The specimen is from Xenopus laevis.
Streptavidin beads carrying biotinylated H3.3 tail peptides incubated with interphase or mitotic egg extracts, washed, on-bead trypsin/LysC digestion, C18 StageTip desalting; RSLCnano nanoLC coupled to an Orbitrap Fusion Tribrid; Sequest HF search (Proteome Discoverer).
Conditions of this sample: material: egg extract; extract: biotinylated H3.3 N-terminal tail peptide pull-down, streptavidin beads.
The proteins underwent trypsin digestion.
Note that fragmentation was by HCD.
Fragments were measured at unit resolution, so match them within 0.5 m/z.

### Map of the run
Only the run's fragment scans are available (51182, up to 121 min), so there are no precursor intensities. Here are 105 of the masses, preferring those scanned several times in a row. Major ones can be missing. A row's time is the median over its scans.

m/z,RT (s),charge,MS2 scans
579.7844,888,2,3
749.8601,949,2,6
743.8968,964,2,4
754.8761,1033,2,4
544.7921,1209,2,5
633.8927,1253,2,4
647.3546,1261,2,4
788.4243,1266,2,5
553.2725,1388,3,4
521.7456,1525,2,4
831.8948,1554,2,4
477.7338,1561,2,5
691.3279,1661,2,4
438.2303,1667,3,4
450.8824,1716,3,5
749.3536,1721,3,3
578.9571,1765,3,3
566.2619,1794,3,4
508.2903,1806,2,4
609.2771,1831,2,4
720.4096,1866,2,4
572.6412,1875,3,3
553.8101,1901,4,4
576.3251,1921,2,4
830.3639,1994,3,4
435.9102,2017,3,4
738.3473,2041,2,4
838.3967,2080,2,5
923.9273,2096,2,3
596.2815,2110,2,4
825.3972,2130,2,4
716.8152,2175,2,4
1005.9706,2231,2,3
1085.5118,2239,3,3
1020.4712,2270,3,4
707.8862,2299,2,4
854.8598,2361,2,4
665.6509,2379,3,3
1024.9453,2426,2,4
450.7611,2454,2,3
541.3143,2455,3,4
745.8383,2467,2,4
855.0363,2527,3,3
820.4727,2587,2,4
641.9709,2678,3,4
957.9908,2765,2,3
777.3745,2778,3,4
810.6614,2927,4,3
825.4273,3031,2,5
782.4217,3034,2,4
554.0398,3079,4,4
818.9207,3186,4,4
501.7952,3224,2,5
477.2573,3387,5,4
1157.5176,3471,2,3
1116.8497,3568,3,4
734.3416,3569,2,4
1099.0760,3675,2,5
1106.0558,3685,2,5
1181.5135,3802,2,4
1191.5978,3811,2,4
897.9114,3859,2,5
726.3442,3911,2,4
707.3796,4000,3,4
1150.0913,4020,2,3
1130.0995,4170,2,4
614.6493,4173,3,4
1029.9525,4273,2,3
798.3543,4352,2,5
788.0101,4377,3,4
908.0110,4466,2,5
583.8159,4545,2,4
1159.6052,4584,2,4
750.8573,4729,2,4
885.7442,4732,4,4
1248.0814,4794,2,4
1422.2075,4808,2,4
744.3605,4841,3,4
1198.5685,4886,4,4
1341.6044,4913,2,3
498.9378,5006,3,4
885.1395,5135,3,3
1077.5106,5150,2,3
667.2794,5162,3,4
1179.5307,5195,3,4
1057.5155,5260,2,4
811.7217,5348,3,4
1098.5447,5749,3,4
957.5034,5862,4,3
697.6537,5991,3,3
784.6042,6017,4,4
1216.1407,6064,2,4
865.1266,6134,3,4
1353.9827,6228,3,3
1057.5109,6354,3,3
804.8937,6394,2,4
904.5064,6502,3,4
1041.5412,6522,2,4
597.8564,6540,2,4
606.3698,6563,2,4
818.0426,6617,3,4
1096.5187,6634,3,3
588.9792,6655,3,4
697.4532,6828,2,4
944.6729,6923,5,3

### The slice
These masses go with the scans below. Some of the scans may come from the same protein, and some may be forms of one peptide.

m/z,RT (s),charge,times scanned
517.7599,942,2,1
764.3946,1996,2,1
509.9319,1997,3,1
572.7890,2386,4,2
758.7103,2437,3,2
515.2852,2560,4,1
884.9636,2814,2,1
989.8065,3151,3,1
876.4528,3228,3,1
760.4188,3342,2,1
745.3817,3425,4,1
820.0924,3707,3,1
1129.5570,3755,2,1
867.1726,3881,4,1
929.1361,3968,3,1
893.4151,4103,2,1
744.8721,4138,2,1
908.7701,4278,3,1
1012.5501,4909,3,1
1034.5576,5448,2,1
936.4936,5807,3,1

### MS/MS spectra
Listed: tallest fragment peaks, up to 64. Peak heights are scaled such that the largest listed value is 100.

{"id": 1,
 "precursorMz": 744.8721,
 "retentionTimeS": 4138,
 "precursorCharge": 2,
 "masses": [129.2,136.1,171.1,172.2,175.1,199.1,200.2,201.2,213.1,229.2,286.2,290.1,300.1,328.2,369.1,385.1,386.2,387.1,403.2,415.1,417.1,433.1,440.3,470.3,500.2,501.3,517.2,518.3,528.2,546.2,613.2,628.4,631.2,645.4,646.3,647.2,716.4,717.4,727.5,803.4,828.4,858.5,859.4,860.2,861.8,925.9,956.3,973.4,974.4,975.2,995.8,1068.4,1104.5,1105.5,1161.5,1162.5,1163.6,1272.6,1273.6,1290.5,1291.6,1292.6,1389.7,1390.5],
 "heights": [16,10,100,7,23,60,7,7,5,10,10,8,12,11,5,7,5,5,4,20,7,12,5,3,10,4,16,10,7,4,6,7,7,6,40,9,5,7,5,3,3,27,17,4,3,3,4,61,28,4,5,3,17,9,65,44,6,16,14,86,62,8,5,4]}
Candidate sequences:
#1 VVEGMDIVENLDR, confident, 99%
From: Peptidyl-prolyl cis-trans isomerase (ppia.S, Q8AVP8)
Assignments: 175.1 -> y1; 290.1 -> y2; 403.2 -> y3; 517.2 -> y4; 646.3 -> y5; 858.5 -> y7; 973.4 -> y8; 1104.5 -> y9; 1161.5 -> y10; 1290.5 -> y11; 1389.7 -> y12; 199.1 -> b2; 328.2 -> b3; 631.2 -> b6; 500.2 -> y4-NH3; 628.4 -> y5-H2O; 1272.6 -> y11-H2O; 613.2 -> b6-H2O; 1068.4 -> b10-H2O; 171.1 -> a2; 300.1 -> a3; 716.4 -> a7; 501.3 -> y4-NH3 iso1; 647.2 -> y5 iso1; 859.4 -> y7 iso1; 974.4 -> y8 iso1; 1105.5 -> y9 iso1; 1162.5 -> y10 iso1; 1291.6 -> y11 iso1; 1390.5 -> y12 iso1

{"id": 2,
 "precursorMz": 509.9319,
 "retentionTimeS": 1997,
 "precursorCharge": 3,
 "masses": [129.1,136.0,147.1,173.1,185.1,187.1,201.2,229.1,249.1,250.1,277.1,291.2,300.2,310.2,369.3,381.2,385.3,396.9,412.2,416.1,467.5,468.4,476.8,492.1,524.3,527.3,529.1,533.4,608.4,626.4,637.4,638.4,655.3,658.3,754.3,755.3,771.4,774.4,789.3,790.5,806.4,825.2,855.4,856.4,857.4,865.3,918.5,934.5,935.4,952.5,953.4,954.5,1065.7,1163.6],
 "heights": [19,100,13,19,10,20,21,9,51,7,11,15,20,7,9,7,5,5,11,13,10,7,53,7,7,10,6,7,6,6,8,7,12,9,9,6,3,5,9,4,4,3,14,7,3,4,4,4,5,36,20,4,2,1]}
Candidate sequences:
#1 YLADLPTVQDHQK, confident, 99%
From: Centrosomal protein 85kDa S homeolog isoform X1 (cep85.S, A0A1L8H7B4)
Assignments: 147.1 -> y1; 412.2 -> y3; 527.3 -> y4; 655.3 -> y5; 754.3 -> y6; 855.4 -> y7; 952.5 -> y8; 476.8 -> y8++; 1065.7 -> y9; 533.4 -> y9++; 626.4 -> y11++; 277.1 -> b2; 774.4 -> b7; 129.1 -> y1-H2O; 934.5 -> y8-H2O; 935.4 -> y8-NH3; 524.3 -> y9-H2O++; 1163.6 -> y10-NH3; 492.1 -> b9-H2O++; 249.1 -> a2; 136.0 -> Y immonium; 856.4 -> y7 iso1; 953.4 -> y8 iso1

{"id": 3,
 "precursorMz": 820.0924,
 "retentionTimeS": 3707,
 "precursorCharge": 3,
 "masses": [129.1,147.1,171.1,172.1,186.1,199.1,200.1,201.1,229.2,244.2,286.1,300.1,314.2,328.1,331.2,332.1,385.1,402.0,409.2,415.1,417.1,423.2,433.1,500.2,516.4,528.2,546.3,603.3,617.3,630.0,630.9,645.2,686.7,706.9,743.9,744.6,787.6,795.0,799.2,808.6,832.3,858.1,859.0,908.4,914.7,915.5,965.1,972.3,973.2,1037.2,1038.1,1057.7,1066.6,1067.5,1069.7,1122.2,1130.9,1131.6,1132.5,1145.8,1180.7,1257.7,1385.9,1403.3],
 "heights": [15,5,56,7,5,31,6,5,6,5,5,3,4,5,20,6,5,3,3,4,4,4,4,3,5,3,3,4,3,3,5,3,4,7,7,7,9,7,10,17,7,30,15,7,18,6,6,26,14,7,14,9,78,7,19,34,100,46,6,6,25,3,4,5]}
Candidate sequences:
#1 VVEGMDIVENLDRLGSQSGKPSK, confident, 99%
From: Peptidyl-prolyl cis-trans isomerase (ppia.S, Q8AVP8)
Assignments: 147.1 -> y1; 331.2 -> y3; 603.3 -> y6; 743.9 -> y14++; 808.6 -> y15++; 858.1 -> y16++; 914.7 -> y17++; 1130.9 -> y21++; 199.1 -> b2; 328.1 -> b3; 385.1 -> b4; 129.1 -> y1-H2O; 314.2 -> y3-NH3; 171.1 -> a2; 300.1 -> a3; 972.3 -> b9 or y18++

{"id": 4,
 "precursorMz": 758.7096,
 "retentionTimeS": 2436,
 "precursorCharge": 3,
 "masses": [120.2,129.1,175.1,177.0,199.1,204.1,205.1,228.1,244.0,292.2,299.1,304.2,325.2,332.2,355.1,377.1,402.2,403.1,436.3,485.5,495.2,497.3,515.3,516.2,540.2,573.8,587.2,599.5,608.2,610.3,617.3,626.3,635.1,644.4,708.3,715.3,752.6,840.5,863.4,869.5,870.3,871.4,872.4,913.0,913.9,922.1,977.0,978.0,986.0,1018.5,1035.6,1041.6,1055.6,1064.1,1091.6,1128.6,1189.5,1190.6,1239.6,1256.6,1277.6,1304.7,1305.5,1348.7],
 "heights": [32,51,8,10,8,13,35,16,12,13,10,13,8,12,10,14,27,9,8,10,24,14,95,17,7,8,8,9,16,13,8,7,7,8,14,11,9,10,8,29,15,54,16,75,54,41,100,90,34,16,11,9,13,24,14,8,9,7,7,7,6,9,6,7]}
Candidate sequences:
#1 FGVQTDRVDQSAVNFDYKGK, confident, 99%
From: Cortactin S homeolog (cttn.S, B7ZQN6)
Assignments: 204.1 -> y2; 332.2 -> y3; 495.2 -> y4; 610.3 -> y5; 871.4 -> y7; 436.3 -> y7++; 1041.6 -> y9; 1128.6 -> y10; 377.1 -> y10+++; 1256.6 -> y11; 922.1 -> y16++; 986.0 -> y17++; 1035.6 -> y18++; 1064.1 -> y19++; 205.1 -> b2; 304.2 -> b3; 1018.5 -> b9; 573.8 -> b10++; 617.3 -> b11++; 1304.7 -> b12; 129.1 -> y1-H2O; 1239.6 -> y11-NH3; 913.0 -> y16-H2O++; 977.0 -> y17-H2O++; 515.3 -> b5-H2O; 608.2 -> b11-H2O++; 177.0 -> a2; 120.2 -> F immonium; 872.4 -> y7 iso1; 1305.5 -> b12 iso1

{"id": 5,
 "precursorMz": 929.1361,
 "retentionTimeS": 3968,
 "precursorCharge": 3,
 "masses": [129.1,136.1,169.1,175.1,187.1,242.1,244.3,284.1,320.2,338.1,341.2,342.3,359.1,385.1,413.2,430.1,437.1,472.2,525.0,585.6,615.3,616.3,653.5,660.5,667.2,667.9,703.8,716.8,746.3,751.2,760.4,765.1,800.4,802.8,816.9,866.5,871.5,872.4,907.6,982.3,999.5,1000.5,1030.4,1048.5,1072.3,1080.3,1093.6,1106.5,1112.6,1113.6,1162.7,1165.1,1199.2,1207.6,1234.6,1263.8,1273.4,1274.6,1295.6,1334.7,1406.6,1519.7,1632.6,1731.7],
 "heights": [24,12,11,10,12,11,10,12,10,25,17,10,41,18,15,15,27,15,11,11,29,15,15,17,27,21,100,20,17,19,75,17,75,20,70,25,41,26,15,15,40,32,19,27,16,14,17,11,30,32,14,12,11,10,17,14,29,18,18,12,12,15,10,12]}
Candidate sequences:
#1 AGIPADEVKEVYMGNVLQAGQGQAPSR, fairly confident, 90%
From: Acetyl-CoA acetyltransferase A, mitochondrial (acat1-a, Q6NU46) (or a close relative)
Assignments: 175.1 -> y1; 359.1 -> y3; 430.1 -> y4; 615.3 -> y6; 800.4 -> y8; 871.5 -> y9; 999.5 -> y10; 1112.6 -> y11; 129.1 -> b2; 242.1 -> b3; 341.2 -> y3-H2O; 413.2 -> y4-NH3; 1263.8 -> y24-H2O++; 136.1 -> Y immonium; 616.3 -> y6 iso1; 872.4 -> y9 iso1; 1000.5 -> y10 iso1

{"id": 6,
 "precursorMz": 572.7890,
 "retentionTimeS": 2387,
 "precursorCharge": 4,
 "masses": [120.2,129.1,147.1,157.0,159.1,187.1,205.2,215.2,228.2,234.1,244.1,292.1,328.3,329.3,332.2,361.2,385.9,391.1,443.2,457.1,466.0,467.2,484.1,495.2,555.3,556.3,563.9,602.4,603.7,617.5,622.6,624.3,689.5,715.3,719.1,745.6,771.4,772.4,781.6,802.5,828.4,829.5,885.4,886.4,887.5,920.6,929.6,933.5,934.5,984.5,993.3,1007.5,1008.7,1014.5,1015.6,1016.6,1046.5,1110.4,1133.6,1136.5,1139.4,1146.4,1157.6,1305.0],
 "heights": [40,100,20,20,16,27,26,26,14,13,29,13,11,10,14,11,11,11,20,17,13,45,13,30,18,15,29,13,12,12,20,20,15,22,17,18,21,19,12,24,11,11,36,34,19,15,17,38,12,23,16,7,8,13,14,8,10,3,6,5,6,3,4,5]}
Candidate sequences:
#1 FGVQTDRVDQSAVNFEYKGK, confident, 99%
From: a variant or close relative of Cortactin S homeolog (cttn.S, B7ZQN6)
Assignments: 147.1 -> y1; 332.2 -> y3; 495.2 -> y4; 624.3 -> y5; 771.4 -> y6; 885.4 -> y7; 984.5 -> y8; 993.3 -> y17++; 205.2 -> b2; 1146.4 -> b10; 617.5 -> b11++; 129.1 -> y1-H2O; 187.1 -> b2-H2O or y2-NH3; 443.2 -> y7++ or b8-H2O++; 120.2 -> F immonium

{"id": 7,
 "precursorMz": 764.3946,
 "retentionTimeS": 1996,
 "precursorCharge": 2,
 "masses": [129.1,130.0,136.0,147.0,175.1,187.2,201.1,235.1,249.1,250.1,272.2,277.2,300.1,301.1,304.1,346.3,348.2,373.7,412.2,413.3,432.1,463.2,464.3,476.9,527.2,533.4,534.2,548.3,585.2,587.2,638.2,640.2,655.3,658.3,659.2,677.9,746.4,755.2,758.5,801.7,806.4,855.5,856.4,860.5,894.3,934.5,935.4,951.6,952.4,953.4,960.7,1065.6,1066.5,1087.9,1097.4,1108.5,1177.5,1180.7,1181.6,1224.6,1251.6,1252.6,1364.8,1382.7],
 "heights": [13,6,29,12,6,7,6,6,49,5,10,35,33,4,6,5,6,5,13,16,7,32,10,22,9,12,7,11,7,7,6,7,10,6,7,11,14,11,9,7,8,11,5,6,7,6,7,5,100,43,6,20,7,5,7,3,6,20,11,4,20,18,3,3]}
Same neutral mass as scan 2, at another charge and at about the same time. The peaks in common include scan 2's y3, y4, y5, y7, y8, y8++, y9 and y9++.
Candidate sequences:
#1 YLADLPTVQDHQK, confident, 99%
From: Centrosomal protein 85kDa S homeolog isoform X1 (cep85.S, A0A1L8H7B4)
Assignments: 147.0 -> y1; 412.2 -> y3; 527.2 -> y4; 655.3 -> y5; 855.5 -> y7; 952.4 -> y8; 476.9 -> y8++; 1065.6 -> y9; 533.4 -> y9++; 1180.7 -> y10; 1251.6 -> y11; 277.2 -> b2; 348.2 -> b3; 463.2 -> b4; 129.1 -> y1-H2O; 638.2 -> y5-NH3; 934.5 -> y8-H2O; 935.4 -> y8-NH3; 249.1 -> a2; 548.3 -> a5; 746.4 -> a7; 755.2 -> parent-H2O++; 464.3 -> b4 iso1; 856.4 -> y7 iso1; 953.4 -> y8 iso1; 1066.5 -> y9 iso1; 1181.6 -> y10 iso1; 1252.6 -> y11 iso1

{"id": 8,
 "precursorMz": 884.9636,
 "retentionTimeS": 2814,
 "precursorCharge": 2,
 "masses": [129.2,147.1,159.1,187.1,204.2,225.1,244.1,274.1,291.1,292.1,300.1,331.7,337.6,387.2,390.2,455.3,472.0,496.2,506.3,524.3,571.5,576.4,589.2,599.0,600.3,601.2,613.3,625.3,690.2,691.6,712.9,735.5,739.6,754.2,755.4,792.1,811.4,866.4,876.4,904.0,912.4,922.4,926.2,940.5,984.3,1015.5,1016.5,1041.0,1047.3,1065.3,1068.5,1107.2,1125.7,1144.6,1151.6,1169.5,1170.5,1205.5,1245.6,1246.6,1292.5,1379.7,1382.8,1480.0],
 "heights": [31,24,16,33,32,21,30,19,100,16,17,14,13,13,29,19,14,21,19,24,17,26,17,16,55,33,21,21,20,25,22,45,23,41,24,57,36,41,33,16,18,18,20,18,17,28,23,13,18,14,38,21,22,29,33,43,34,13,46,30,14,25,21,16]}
Candidate sequences:
#1 SVLSHTEWQTPLVSGK, confident, 99%
From: Centrosomal protein 85kDa S homeolog isoform X1 (cep85.S, A0A1L8H7B4)
Assignments: 147.1 -> y1; 204.2 -> y2; 291.1 -> y3; 390.2 -> y4; 600.3 -> y6; 1015.5 -> y9; 1144.6 -> y10; 1245.6 -> y11; 1382.8 -> y12; 735.5 -> y13++; 792.1 -> y14++; 187.1 -> b2; 300.1 -> b3; 387.2 -> b4; 524.3 -> b5; 625.3 -> b6; 754.2 -> b7; 940.5 -> b8; 1068.5 -> b9; 1169.5 -> b10; 1379.7 -> b12; 274.1 -> y3-NH3; 506.3 -> b5-H2O; 922.4 -> b8-H2O; 1151.6 -> b10-H2O; 496.2 -> a5; 912.4 -> a8; 755.4 -> b7 iso1; 1170.5 -> b10 iso1; 1246.6 -> y11 iso1

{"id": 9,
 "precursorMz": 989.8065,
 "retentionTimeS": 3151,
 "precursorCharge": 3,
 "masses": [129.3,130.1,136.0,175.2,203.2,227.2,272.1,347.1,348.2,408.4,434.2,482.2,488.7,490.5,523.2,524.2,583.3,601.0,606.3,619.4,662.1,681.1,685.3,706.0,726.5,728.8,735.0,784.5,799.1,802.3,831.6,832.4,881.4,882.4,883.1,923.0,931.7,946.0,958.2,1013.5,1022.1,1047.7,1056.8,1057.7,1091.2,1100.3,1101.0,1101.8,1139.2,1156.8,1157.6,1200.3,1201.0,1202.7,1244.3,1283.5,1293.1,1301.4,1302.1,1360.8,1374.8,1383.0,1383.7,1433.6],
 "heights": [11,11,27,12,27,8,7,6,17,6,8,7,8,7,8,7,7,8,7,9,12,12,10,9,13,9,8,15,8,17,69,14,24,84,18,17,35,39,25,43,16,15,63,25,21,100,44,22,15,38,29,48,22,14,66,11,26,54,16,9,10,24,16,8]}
Candidate sequences:
#1 TTYDSSLSSYTVPLEKDNTEEFRQR isolated at M+1, leaning, 70%
#2 TTYDSSLSSYTVPLEKDN(deam)TEEFRQR, doubtful, 25%
From: Ataxin-2-like protein isoform X1 (atxn2l.S, A0A8J1M285)
Assignments, taking the likeliest candidate: 175.2 -> y1; 606.3 -> y4; 662.1 -> y10++; 726.5 -> y11++; 831.6 -> y13++; 881.4 -> y14++; 931.7 -> y15++; 1056.8 -> y17++; 1100.3 -> y18++; 1156.8 -> y19++; 1200.3 -> y20++; 1301.4 -> y22++; 1383.0 -> y23++; 203.2 -> b2; 1047.7 -> y17-H2O++; 1091.2 -> y18-H2O++; 348.2 -> b3-H2O; 136.0 -> Y immonium

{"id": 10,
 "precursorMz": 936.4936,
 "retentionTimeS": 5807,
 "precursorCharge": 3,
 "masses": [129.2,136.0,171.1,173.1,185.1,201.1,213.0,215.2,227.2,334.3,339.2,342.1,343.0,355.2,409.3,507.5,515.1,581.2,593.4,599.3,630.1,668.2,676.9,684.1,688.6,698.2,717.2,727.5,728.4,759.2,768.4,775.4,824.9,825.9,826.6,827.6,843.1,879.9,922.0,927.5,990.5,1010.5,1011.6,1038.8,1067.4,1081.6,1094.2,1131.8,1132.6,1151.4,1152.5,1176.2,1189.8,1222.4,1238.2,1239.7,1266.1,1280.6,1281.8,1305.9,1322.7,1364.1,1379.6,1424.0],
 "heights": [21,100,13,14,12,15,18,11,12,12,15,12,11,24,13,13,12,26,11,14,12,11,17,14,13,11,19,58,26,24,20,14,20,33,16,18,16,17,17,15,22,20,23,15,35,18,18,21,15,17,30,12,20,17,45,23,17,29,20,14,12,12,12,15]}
Candidate sequences:
#1 LGYPDEGPYDAIHVGAAAAIVPQELLK, confident, 99%
From: Protein-L-isoaspartate O-methyltransferase (XB5997770.L, A0A1L8FB13)
Assignments: 727.5 -> y6; 1010.5 -> y9; 1081.6 -> y10; 1152.5 -> y11; 1280.6 -> y13; 759.2 -> y15++; 990.5 -> y19++; 1038.8 -> y20++; 1067.4 -> y21++; 1131.8 -> y22++; 825.9 -> y24+++; 879.9 -> y25+++; 171.1 -> b2; 355.2 -> y3-H2O; 136.0 -> Y immonium; 728.4 -> y6 iso1; 1281.8 -> y13 iso1

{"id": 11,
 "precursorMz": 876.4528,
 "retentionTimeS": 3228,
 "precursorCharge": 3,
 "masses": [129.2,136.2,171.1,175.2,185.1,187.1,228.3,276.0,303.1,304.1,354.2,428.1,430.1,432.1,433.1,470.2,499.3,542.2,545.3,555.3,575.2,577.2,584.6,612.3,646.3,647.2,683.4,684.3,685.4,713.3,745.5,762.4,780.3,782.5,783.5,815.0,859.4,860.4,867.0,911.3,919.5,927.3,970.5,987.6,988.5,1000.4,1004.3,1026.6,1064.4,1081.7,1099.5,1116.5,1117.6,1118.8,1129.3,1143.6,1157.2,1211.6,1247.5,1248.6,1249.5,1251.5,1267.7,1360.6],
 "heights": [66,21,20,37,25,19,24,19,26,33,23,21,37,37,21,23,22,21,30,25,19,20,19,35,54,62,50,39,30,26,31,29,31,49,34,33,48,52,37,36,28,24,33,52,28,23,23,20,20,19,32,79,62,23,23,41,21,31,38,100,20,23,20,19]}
Candidate sequences:
#1 AAVKELAVQNQDLMEQNVTLQER, confident, 99%
From: Centrosomal protein 85kDa S homeolog isoform X1 (cep85.S, A0A1L8H7B4)
Assignments: 175.2 -> y1; 304.1 -> y2; 432.1 -> y3; 545.3 -> y4; 646.3 -> y5; 745.5 -> y6; 987.6 -> y8; 1116.5 -> y9; 1247.5 -> y10; 1360.6 -> y11; 499.3 -> b5; 612.3 -> b6; 683.4 -> b7; 782.5 -> b8; 577.2 -> b11++; 1267.7 -> b12; 859.4 -> y7 or y14++; 988.5 -> y8 iso1; 1117.6 -> y9 iso1

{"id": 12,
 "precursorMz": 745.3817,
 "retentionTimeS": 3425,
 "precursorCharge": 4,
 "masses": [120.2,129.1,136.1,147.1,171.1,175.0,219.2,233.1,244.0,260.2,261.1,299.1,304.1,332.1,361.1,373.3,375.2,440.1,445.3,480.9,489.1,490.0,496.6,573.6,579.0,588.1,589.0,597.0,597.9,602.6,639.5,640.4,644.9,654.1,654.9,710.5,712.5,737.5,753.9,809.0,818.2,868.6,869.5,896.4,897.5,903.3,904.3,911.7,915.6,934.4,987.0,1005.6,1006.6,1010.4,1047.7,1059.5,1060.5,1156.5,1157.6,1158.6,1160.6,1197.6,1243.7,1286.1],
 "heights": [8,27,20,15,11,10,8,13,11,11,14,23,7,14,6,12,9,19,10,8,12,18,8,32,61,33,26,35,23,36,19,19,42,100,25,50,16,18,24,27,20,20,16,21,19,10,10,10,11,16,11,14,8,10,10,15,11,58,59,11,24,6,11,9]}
Candidate sequences:
#1 LRGNEVQAHSTLLSQTSPYNDMYIIK, confident, 99%
From: Centrosomal protein 85kDa S homeolog isoform X1 (cep85.S, A0A1L8H7B4)
Assignments: 147.1 -> y1; 260.2 -> y2; 373.3 -> y3; 896.4 -> y7; 1059.5 -> y8; 1156.5 -> y9; 579.0 -> y9++; 1243.7 -> y10; 1005.6 -> b9; 654.1 -> b12++; 710.5 -> b13++; 753.9 -> b14++; 818.2 -> b15++; 129.1 -> y1-H2O; 299.1 -> a3; 868.6 -> b16++ or b8; 136.1 -> Y immonium; 1006.6 -> b9 iso1; 1060.5 -> y8 iso1

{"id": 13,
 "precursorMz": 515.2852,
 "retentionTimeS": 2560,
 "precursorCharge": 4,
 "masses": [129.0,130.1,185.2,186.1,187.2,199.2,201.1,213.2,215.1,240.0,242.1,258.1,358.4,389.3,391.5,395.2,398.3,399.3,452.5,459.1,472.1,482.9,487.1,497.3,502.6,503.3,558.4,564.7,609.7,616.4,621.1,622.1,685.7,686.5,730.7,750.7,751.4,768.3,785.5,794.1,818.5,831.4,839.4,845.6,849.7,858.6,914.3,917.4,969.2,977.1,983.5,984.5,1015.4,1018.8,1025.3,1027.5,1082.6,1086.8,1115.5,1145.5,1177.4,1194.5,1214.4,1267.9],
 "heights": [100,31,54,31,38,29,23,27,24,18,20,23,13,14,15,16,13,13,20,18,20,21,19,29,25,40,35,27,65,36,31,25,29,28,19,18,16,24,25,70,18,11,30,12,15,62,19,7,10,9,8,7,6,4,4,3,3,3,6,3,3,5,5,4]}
Candidate sequences:
#1 LTQESEELRQEVLSLRK, confident, 99%
From: Centrosomal protein 85kDa S homeolog isoform X1 (cep85.S, A0A1L8H7B4)
Assignments: 503.3 -> y4; 616.4 -> y5; 358.4 -> y6++; 487.1 -> y8++; 564.7 -> y9++; 621.1 -> y10++; 685.7 -> y11++; 750.7 -> y12++; 794.1 -> y13++; 858.6 -> y14++; 215.1 -> b2; 472.1 -> b4; 1214.4 -> b10; 129.0 -> y1-H2O; 398.3 -> y3-H2O; 399.3 -> y3-NH3; 187.2 -> a2

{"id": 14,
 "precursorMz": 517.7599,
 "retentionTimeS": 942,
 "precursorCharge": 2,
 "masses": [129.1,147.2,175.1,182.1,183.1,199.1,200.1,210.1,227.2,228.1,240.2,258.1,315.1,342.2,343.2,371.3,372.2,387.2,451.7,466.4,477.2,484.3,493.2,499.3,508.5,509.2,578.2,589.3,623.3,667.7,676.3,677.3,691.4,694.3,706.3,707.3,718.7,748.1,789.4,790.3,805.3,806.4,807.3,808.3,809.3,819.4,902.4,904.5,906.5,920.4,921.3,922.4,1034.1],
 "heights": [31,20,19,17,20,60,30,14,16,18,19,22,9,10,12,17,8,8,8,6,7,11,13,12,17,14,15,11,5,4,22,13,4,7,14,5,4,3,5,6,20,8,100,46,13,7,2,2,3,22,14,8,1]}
Candidate sequences:
#1 QVMSSMPVR, confident, 99%
From: Ataxin-2-like protein isoform X1 (atxn2l.S, A0A8J1M285)
Assignments: 175.1 -> y1; 371.3 -> y3; 589.3 -> y5; 676.3 -> y6; 807.3 -> y7; 906.5 -> y8; 228.1 -> b2; 789.4 -> y7-H2O; 790.3 -> y7-NH3; 210.1 -> b2-H2O; 342.2 -> b3-NH3; 677.3 -> y6 iso1; 808.3 -> y7 iso1

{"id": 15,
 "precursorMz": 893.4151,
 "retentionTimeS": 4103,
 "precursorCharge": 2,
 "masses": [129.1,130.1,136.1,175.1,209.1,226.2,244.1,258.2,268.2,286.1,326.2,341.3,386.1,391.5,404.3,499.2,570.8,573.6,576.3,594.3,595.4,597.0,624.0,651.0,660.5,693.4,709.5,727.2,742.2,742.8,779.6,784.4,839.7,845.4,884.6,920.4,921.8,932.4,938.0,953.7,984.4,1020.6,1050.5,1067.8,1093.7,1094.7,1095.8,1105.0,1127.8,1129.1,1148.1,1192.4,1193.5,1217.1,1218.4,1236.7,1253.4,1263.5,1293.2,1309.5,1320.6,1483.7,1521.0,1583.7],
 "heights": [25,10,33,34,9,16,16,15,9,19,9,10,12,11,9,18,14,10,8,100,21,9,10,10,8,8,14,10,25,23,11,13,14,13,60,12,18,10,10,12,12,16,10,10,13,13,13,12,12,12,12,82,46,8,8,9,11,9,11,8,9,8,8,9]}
Candidate sequences:
#1 (ac)-METIERFQDAGYQR, confident, 99%
From: Centrosomal protein 85kDa S homeolog isoform X1 (cep85.S, A0A1L8H7B4)
Assignments: 175.1 -> y1; 594.3 -> y5; 709.5 -> y6; 984.4 -> y8; 570.8 -> y9++; 404.3 -> b3; 1192.4 -> b9; 1263.5 -> b10; 1320.6 -> b11; 576.3 -> y5-H2O; 386.1 -> b3-H2O; 499.2 -> b4-H2O; 784.4 -> b6-H2O; 932.4 -> b7-NH3; 1483.7 -> y12 or b12; 884.6 -> parent-H2O++; 136.1 -> Y immonium; 595.4 -> y5 iso1; 1193.5 -> b9 iso1

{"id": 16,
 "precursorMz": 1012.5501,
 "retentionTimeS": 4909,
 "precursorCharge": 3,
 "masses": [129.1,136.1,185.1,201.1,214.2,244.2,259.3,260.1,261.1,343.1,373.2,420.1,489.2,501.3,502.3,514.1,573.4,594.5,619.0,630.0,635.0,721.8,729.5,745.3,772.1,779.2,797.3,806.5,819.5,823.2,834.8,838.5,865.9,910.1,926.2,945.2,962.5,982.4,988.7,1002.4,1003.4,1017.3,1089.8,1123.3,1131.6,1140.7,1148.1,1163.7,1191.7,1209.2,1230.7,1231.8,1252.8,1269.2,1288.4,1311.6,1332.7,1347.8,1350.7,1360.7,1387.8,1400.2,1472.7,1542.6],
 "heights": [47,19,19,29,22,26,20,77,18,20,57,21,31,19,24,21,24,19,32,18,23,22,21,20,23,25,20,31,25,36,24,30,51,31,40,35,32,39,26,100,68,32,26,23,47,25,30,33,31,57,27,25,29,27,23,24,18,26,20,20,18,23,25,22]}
Candidate sequences:
#1 MQIFVKTLTGKTITLEVEPSDTIENVK isolated at M+1, leaning, 65%
From: Polyubiquitin (P62972), if the peptide is right
Assignments: 489.2 -> y4; 1002.4 -> y9; 1131.6 -> y10; 1472.7 -> y13; 1209.2 -> y22++; 806.5 -> y22+++; 926.2 -> y25+++; 260.1 -> b2; 373.2 -> b3; 838.5 -> b15++; 1017.3 -> b18++; 129.1 -> y1-H2O; 343.1 -> y3-NH3; 502.3 -> b4-H2O; 1230.7 -> y11 or b11-NH3; 1003.4 -> y9 iso1

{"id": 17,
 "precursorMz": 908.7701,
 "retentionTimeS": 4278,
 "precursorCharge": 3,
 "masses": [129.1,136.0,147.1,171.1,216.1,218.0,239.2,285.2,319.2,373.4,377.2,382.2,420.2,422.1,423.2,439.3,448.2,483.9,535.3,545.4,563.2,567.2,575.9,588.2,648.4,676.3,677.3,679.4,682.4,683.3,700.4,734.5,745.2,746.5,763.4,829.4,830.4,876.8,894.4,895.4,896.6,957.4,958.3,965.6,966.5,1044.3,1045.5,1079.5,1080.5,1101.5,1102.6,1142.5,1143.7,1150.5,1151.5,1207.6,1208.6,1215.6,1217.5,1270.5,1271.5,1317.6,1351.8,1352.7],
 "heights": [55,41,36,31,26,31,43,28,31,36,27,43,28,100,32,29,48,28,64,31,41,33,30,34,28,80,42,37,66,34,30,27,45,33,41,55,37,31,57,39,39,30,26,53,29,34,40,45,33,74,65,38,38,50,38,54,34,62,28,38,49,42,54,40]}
Candidate sequences:
#1 HTGPGILSMANAGSNTNGSQFFICTAK, confident, 99%
From: Peptidyl-prolyl cis-trans isomerase (ppia.S, Q8AVP8)
Assignments: 147.1 -> y1; 218.0 -> y2; 319.2 -> y3; 422.1 -> y4; 535.3 -> y5; 682.4 -> y6; 829.4 -> y7; 957.4 -> y8; 1101.5 -> y10; 1215.6 -> y11; 239.2 -> b2; 563.2 -> b6; 676.3 -> b7; 763.4 -> b8; 382.2 -> b8++; 894.4 -> b9; 965.6 -> b10; 1079.5 -> b11; 1150.5 -> b12; 575.9 -> b12++; 1207.6 -> b13; 129.1 -> y1-H2O; 423.2 -> y4 iso1; 677.3 -> b7 iso1; 683.3 -> y6 iso1; 830.4 -> y7 iso1; 895.4 -> b9 iso1; 966.5 -> b10 iso1; 1080.5 -> b11 iso1; 1102.6 -> y10 iso1; 1151.5 -> b12 iso1; 1208.6 -> b13 iso1

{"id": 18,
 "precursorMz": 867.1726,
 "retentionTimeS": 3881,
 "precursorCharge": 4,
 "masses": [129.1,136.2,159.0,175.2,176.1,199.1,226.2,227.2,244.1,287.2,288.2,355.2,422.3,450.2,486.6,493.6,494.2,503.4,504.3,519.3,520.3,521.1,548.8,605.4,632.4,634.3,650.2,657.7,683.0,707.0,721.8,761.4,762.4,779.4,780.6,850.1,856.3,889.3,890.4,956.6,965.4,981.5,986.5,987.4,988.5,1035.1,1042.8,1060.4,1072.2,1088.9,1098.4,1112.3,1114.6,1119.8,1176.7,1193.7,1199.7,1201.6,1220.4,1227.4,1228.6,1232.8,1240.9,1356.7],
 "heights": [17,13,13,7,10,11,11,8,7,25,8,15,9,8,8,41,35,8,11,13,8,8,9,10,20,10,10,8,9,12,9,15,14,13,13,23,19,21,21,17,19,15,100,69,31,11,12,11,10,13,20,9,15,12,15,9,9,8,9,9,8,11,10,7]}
Candidate sequences:
#1 TGQYALYQNSHGWKPEQYSLQPGAEISAWR, confident, 99%
From: Centrosomal protein 85kDa S homeolog isoform X1 (cep85.S, A0A1L8H7B4)
Assignments: 175.2 -> y1; 519.3 -> y4; 761.4 -> y6; 889.3 -> y8; 986.5 -> y9; 493.6 -> y9++; 1114.6 -> y10; 287.2 -> b3; 450.2 -> b4; 634.3 -> b6; 1176.7 -> b20++; 1240.9 -> b21++; 504.3 -> b5-NH3; 779.4 -> b7-H2O; 632.4 -> y5 or b11++; 136.2 -> Y immonium; 987.4 -> y9 iso1

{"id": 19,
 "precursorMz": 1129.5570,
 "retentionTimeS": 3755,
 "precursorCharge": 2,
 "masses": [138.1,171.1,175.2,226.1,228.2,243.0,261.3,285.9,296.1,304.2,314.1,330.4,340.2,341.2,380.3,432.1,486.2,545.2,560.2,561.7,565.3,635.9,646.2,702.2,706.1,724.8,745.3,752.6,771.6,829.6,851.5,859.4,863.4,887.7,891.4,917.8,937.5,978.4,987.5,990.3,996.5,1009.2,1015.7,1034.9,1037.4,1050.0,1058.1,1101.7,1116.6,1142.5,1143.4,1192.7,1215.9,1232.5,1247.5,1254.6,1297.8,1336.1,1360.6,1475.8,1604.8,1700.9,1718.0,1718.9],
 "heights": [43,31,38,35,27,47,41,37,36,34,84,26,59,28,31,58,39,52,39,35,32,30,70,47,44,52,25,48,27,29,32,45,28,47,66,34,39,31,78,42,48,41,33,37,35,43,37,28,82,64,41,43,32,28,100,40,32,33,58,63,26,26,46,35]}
Against scan 11, the neutral mass is about 369.24 Da lighter. Shared peaks include that scan's y3, y4, y5, y6, y8, y9, y10 and y11. Shifted by that mass: that scan's b6 to 243.0 (b2 here), b7 to 314.1 (b3 here).
Candidate sequences:
#1 ELAVQNQDLMEQNVTLQER, confident, 99%
From: Centrosomal protein 85kDa S homeolog isoform X1 (cep85.S, A0A1L8H7B4)
Assignments: 175.2 -> y1; 304.2 -> y2; 432.1 -> y3; 545.2 -> y4; 646.2 -> y5; 745.3 -> y6; 859.4 -> y7; 987.5 -> y8; 1116.6 -> y9; 1247.5 -> y10; 1360.6 -> y11; 1475.8 -> y12; 243.0 -> b2; 314.1 -> b3; 1142.5 -> b10; 1700.9 -> y14-NH3; 296.1 -> b3-H2O; 1143.4 -> b10 iso1

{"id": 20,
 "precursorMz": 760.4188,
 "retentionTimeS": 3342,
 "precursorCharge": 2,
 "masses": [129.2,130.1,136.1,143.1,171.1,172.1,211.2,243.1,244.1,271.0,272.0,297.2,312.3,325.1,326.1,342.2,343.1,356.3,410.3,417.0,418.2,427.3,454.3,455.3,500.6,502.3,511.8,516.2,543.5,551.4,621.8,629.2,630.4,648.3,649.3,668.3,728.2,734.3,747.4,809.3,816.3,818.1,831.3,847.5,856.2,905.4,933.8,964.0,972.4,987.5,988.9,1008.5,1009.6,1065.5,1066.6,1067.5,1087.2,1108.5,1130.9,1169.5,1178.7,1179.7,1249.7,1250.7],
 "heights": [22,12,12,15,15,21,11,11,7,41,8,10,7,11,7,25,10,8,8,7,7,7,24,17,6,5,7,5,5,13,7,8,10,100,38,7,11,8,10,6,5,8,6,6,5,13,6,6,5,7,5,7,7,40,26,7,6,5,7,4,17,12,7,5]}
Candidate sequences:
#1 GNVAIGCSAVPPPPIK, confident, 99%
From: YTH domain-containing family protein (ythdf3.S, Q66J89)
Assignments: 454.3 -> y4; 551.4 -> y5; 648.3 -> y6; 747.4 -> y7; 905.4 -> y9; 1008.5 -> y10; 1065.5 -> y11; 1178.7 -> y12; 1249.7 -> y13; 172.1 -> b2; 271.0 -> b3; 342.2 -> b4; 455.3 -> b5; 630.4 -> y6-H2O; 325.1 -> b4-NH3; 427.3 -> a5; 243.1 -> a3 or y2-NH3; 649.3 -> y6 iso1; 1179.7 -> y12 iso1; 1250.7 -> y13 iso1

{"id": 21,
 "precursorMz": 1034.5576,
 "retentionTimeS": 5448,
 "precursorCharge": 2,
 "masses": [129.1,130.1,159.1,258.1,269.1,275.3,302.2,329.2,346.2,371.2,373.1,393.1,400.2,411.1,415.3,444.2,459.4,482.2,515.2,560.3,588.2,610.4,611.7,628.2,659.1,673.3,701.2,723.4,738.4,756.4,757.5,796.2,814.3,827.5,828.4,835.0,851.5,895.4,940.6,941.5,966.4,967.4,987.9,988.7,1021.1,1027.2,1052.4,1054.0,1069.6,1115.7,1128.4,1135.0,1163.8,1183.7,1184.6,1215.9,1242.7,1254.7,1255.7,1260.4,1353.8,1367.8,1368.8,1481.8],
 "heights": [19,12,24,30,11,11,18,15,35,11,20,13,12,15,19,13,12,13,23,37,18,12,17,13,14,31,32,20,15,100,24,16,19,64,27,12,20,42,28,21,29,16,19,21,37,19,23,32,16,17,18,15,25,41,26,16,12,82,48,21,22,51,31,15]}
Candidate sequences:
#1 AAWDSGLIANEIAPVTIAQK, confident, 99%
From: Acetyl-CoA acetyltransferase A, mitochondrial (acat1-a, Q6NU46) (or a close relative)
Assignments: 346.2 -> y3; 459.4 -> y4; 560.3 -> y5; 756.4 -> y7; 827.5 -> y8; 940.6 -> y9; 1069.6 -> y10; 1183.7 -> y11; 1254.7 -> y12; 1367.8 -> y13; 329.2 -> b3; 444.2 -> b4; 588.2 -> b6; 701.2 -> b7; 814.3 -> b8; 1128.4 -> b11; 129.1 -> y1-H2O; 738.4 -> y7-H2O; 673.3 -> a7; 159.1 -> W immonium; 757.5 -> y7 iso1; 828.4 -> y8 iso1; 941.5 -> y9 iso1; 1184.6 -> y11 iso1; 1255.7 -> y12 iso1; 1368.8 -> y13 iso1

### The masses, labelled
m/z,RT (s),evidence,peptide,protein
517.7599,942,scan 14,QVMSSMPVR,atxn2l.S
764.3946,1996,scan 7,YLADLPTVQDHQK,cep85.S
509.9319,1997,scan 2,YLADLPTVQDHQK,cep85.S
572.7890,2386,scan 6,FGVQTDRVDQSAVNFEYKGK,a variant or close relative of cttn.S
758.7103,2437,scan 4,FGVQTDRVDQSAVNFDYKGK,cttn.S
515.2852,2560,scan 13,LTQESEELRQEVLSLRK,cep85.S
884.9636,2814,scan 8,SVLSHTEWQTPLVSGK,cep85.S
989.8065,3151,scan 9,TTYDSSLSSYTVPLEKDNTEEFRQR isolated at M+1 (uncertain),atxn2l.S
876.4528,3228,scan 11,AAVKELAVQNQDLMEQNVTLQER,cep85.S
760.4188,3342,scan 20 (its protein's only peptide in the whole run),GNVAIGCSAVPPPPIK,ythdf3.S (rests on one peptide)
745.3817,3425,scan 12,LRGNEVQAHSTLLSQTSPYNDMYIIK,cep85.S
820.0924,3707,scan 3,VVEGMDIVENLDRLGSQSGKPSK,ppia.S
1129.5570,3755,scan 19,ELAVQNQDLMEQNVTLQER,cep85.S
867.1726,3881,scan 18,TGQYALYQNSHGWKPEQYSLQPGAEISAWR,cep85.S
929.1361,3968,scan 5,AGIPADEVKEVYMGNVLQAGQGQAPSR,acat1-a (or a close relative)
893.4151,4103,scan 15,(ac)-METIERFQDAGYQR,cep85.S
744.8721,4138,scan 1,VVEGMDIVENLDR,ppia.S
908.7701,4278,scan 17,HTGPGILSMANAGSNTNGSQFFICTAK,ppia.S
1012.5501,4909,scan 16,MQIFVKTLTGKTITLEVEPSDTIENVK isolated at M+1 (uncertain),"Polyubiquitin (P62972), if the peptide is right"
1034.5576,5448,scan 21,AAWDSGLIANEIAPVTIAQK,acat1-a (or a close relative)
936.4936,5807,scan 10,LGYPDEGPYDAIHVGAAAAIVPQELLK,Protein-L-isoaspartate O-methyltransferase (A0A1L8FB13)

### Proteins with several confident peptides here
- Scans 1, 3 and 17: 3 peptides of Peptidyl-prolyl cis-trans isomerase (ppia.S, Q8AVP8). These scans cover residues 92-118 and 132-154 of its 164 residues.
- Scans 2, 7, 8, 11, 12, 13, 15, 18 and 19: 8 peptides of Centrosomal protein 85kDa S homeolog isoform X1 (cep85.S, A0A1L8H7B4). These scans cover residues 1-14, 26-41, 196-225, 295-320, 419-431, 507-523 and 579-601 of its 711 residues.
- Scans 4 and 6: 2 peptides of Cortactin S homeolog (cttn.S, B7ZQN6) or of its close relatives.
- Scans 5 and 21: 2 peptides of Acetyl-CoA acetyltransferase A, mitochondrial (acat1-a, Q6NU46). These scans cover residues 72-98 and 217-236 of its 420 residues. Each could also come from a close relative.
- Scans 9 and 14: 2 peptides of Ataxin-2-like protein isoform X1 (atxn2l.S, A0A8J1M285). These scans cover residues 213-237 and 320-328 of its 946 residues.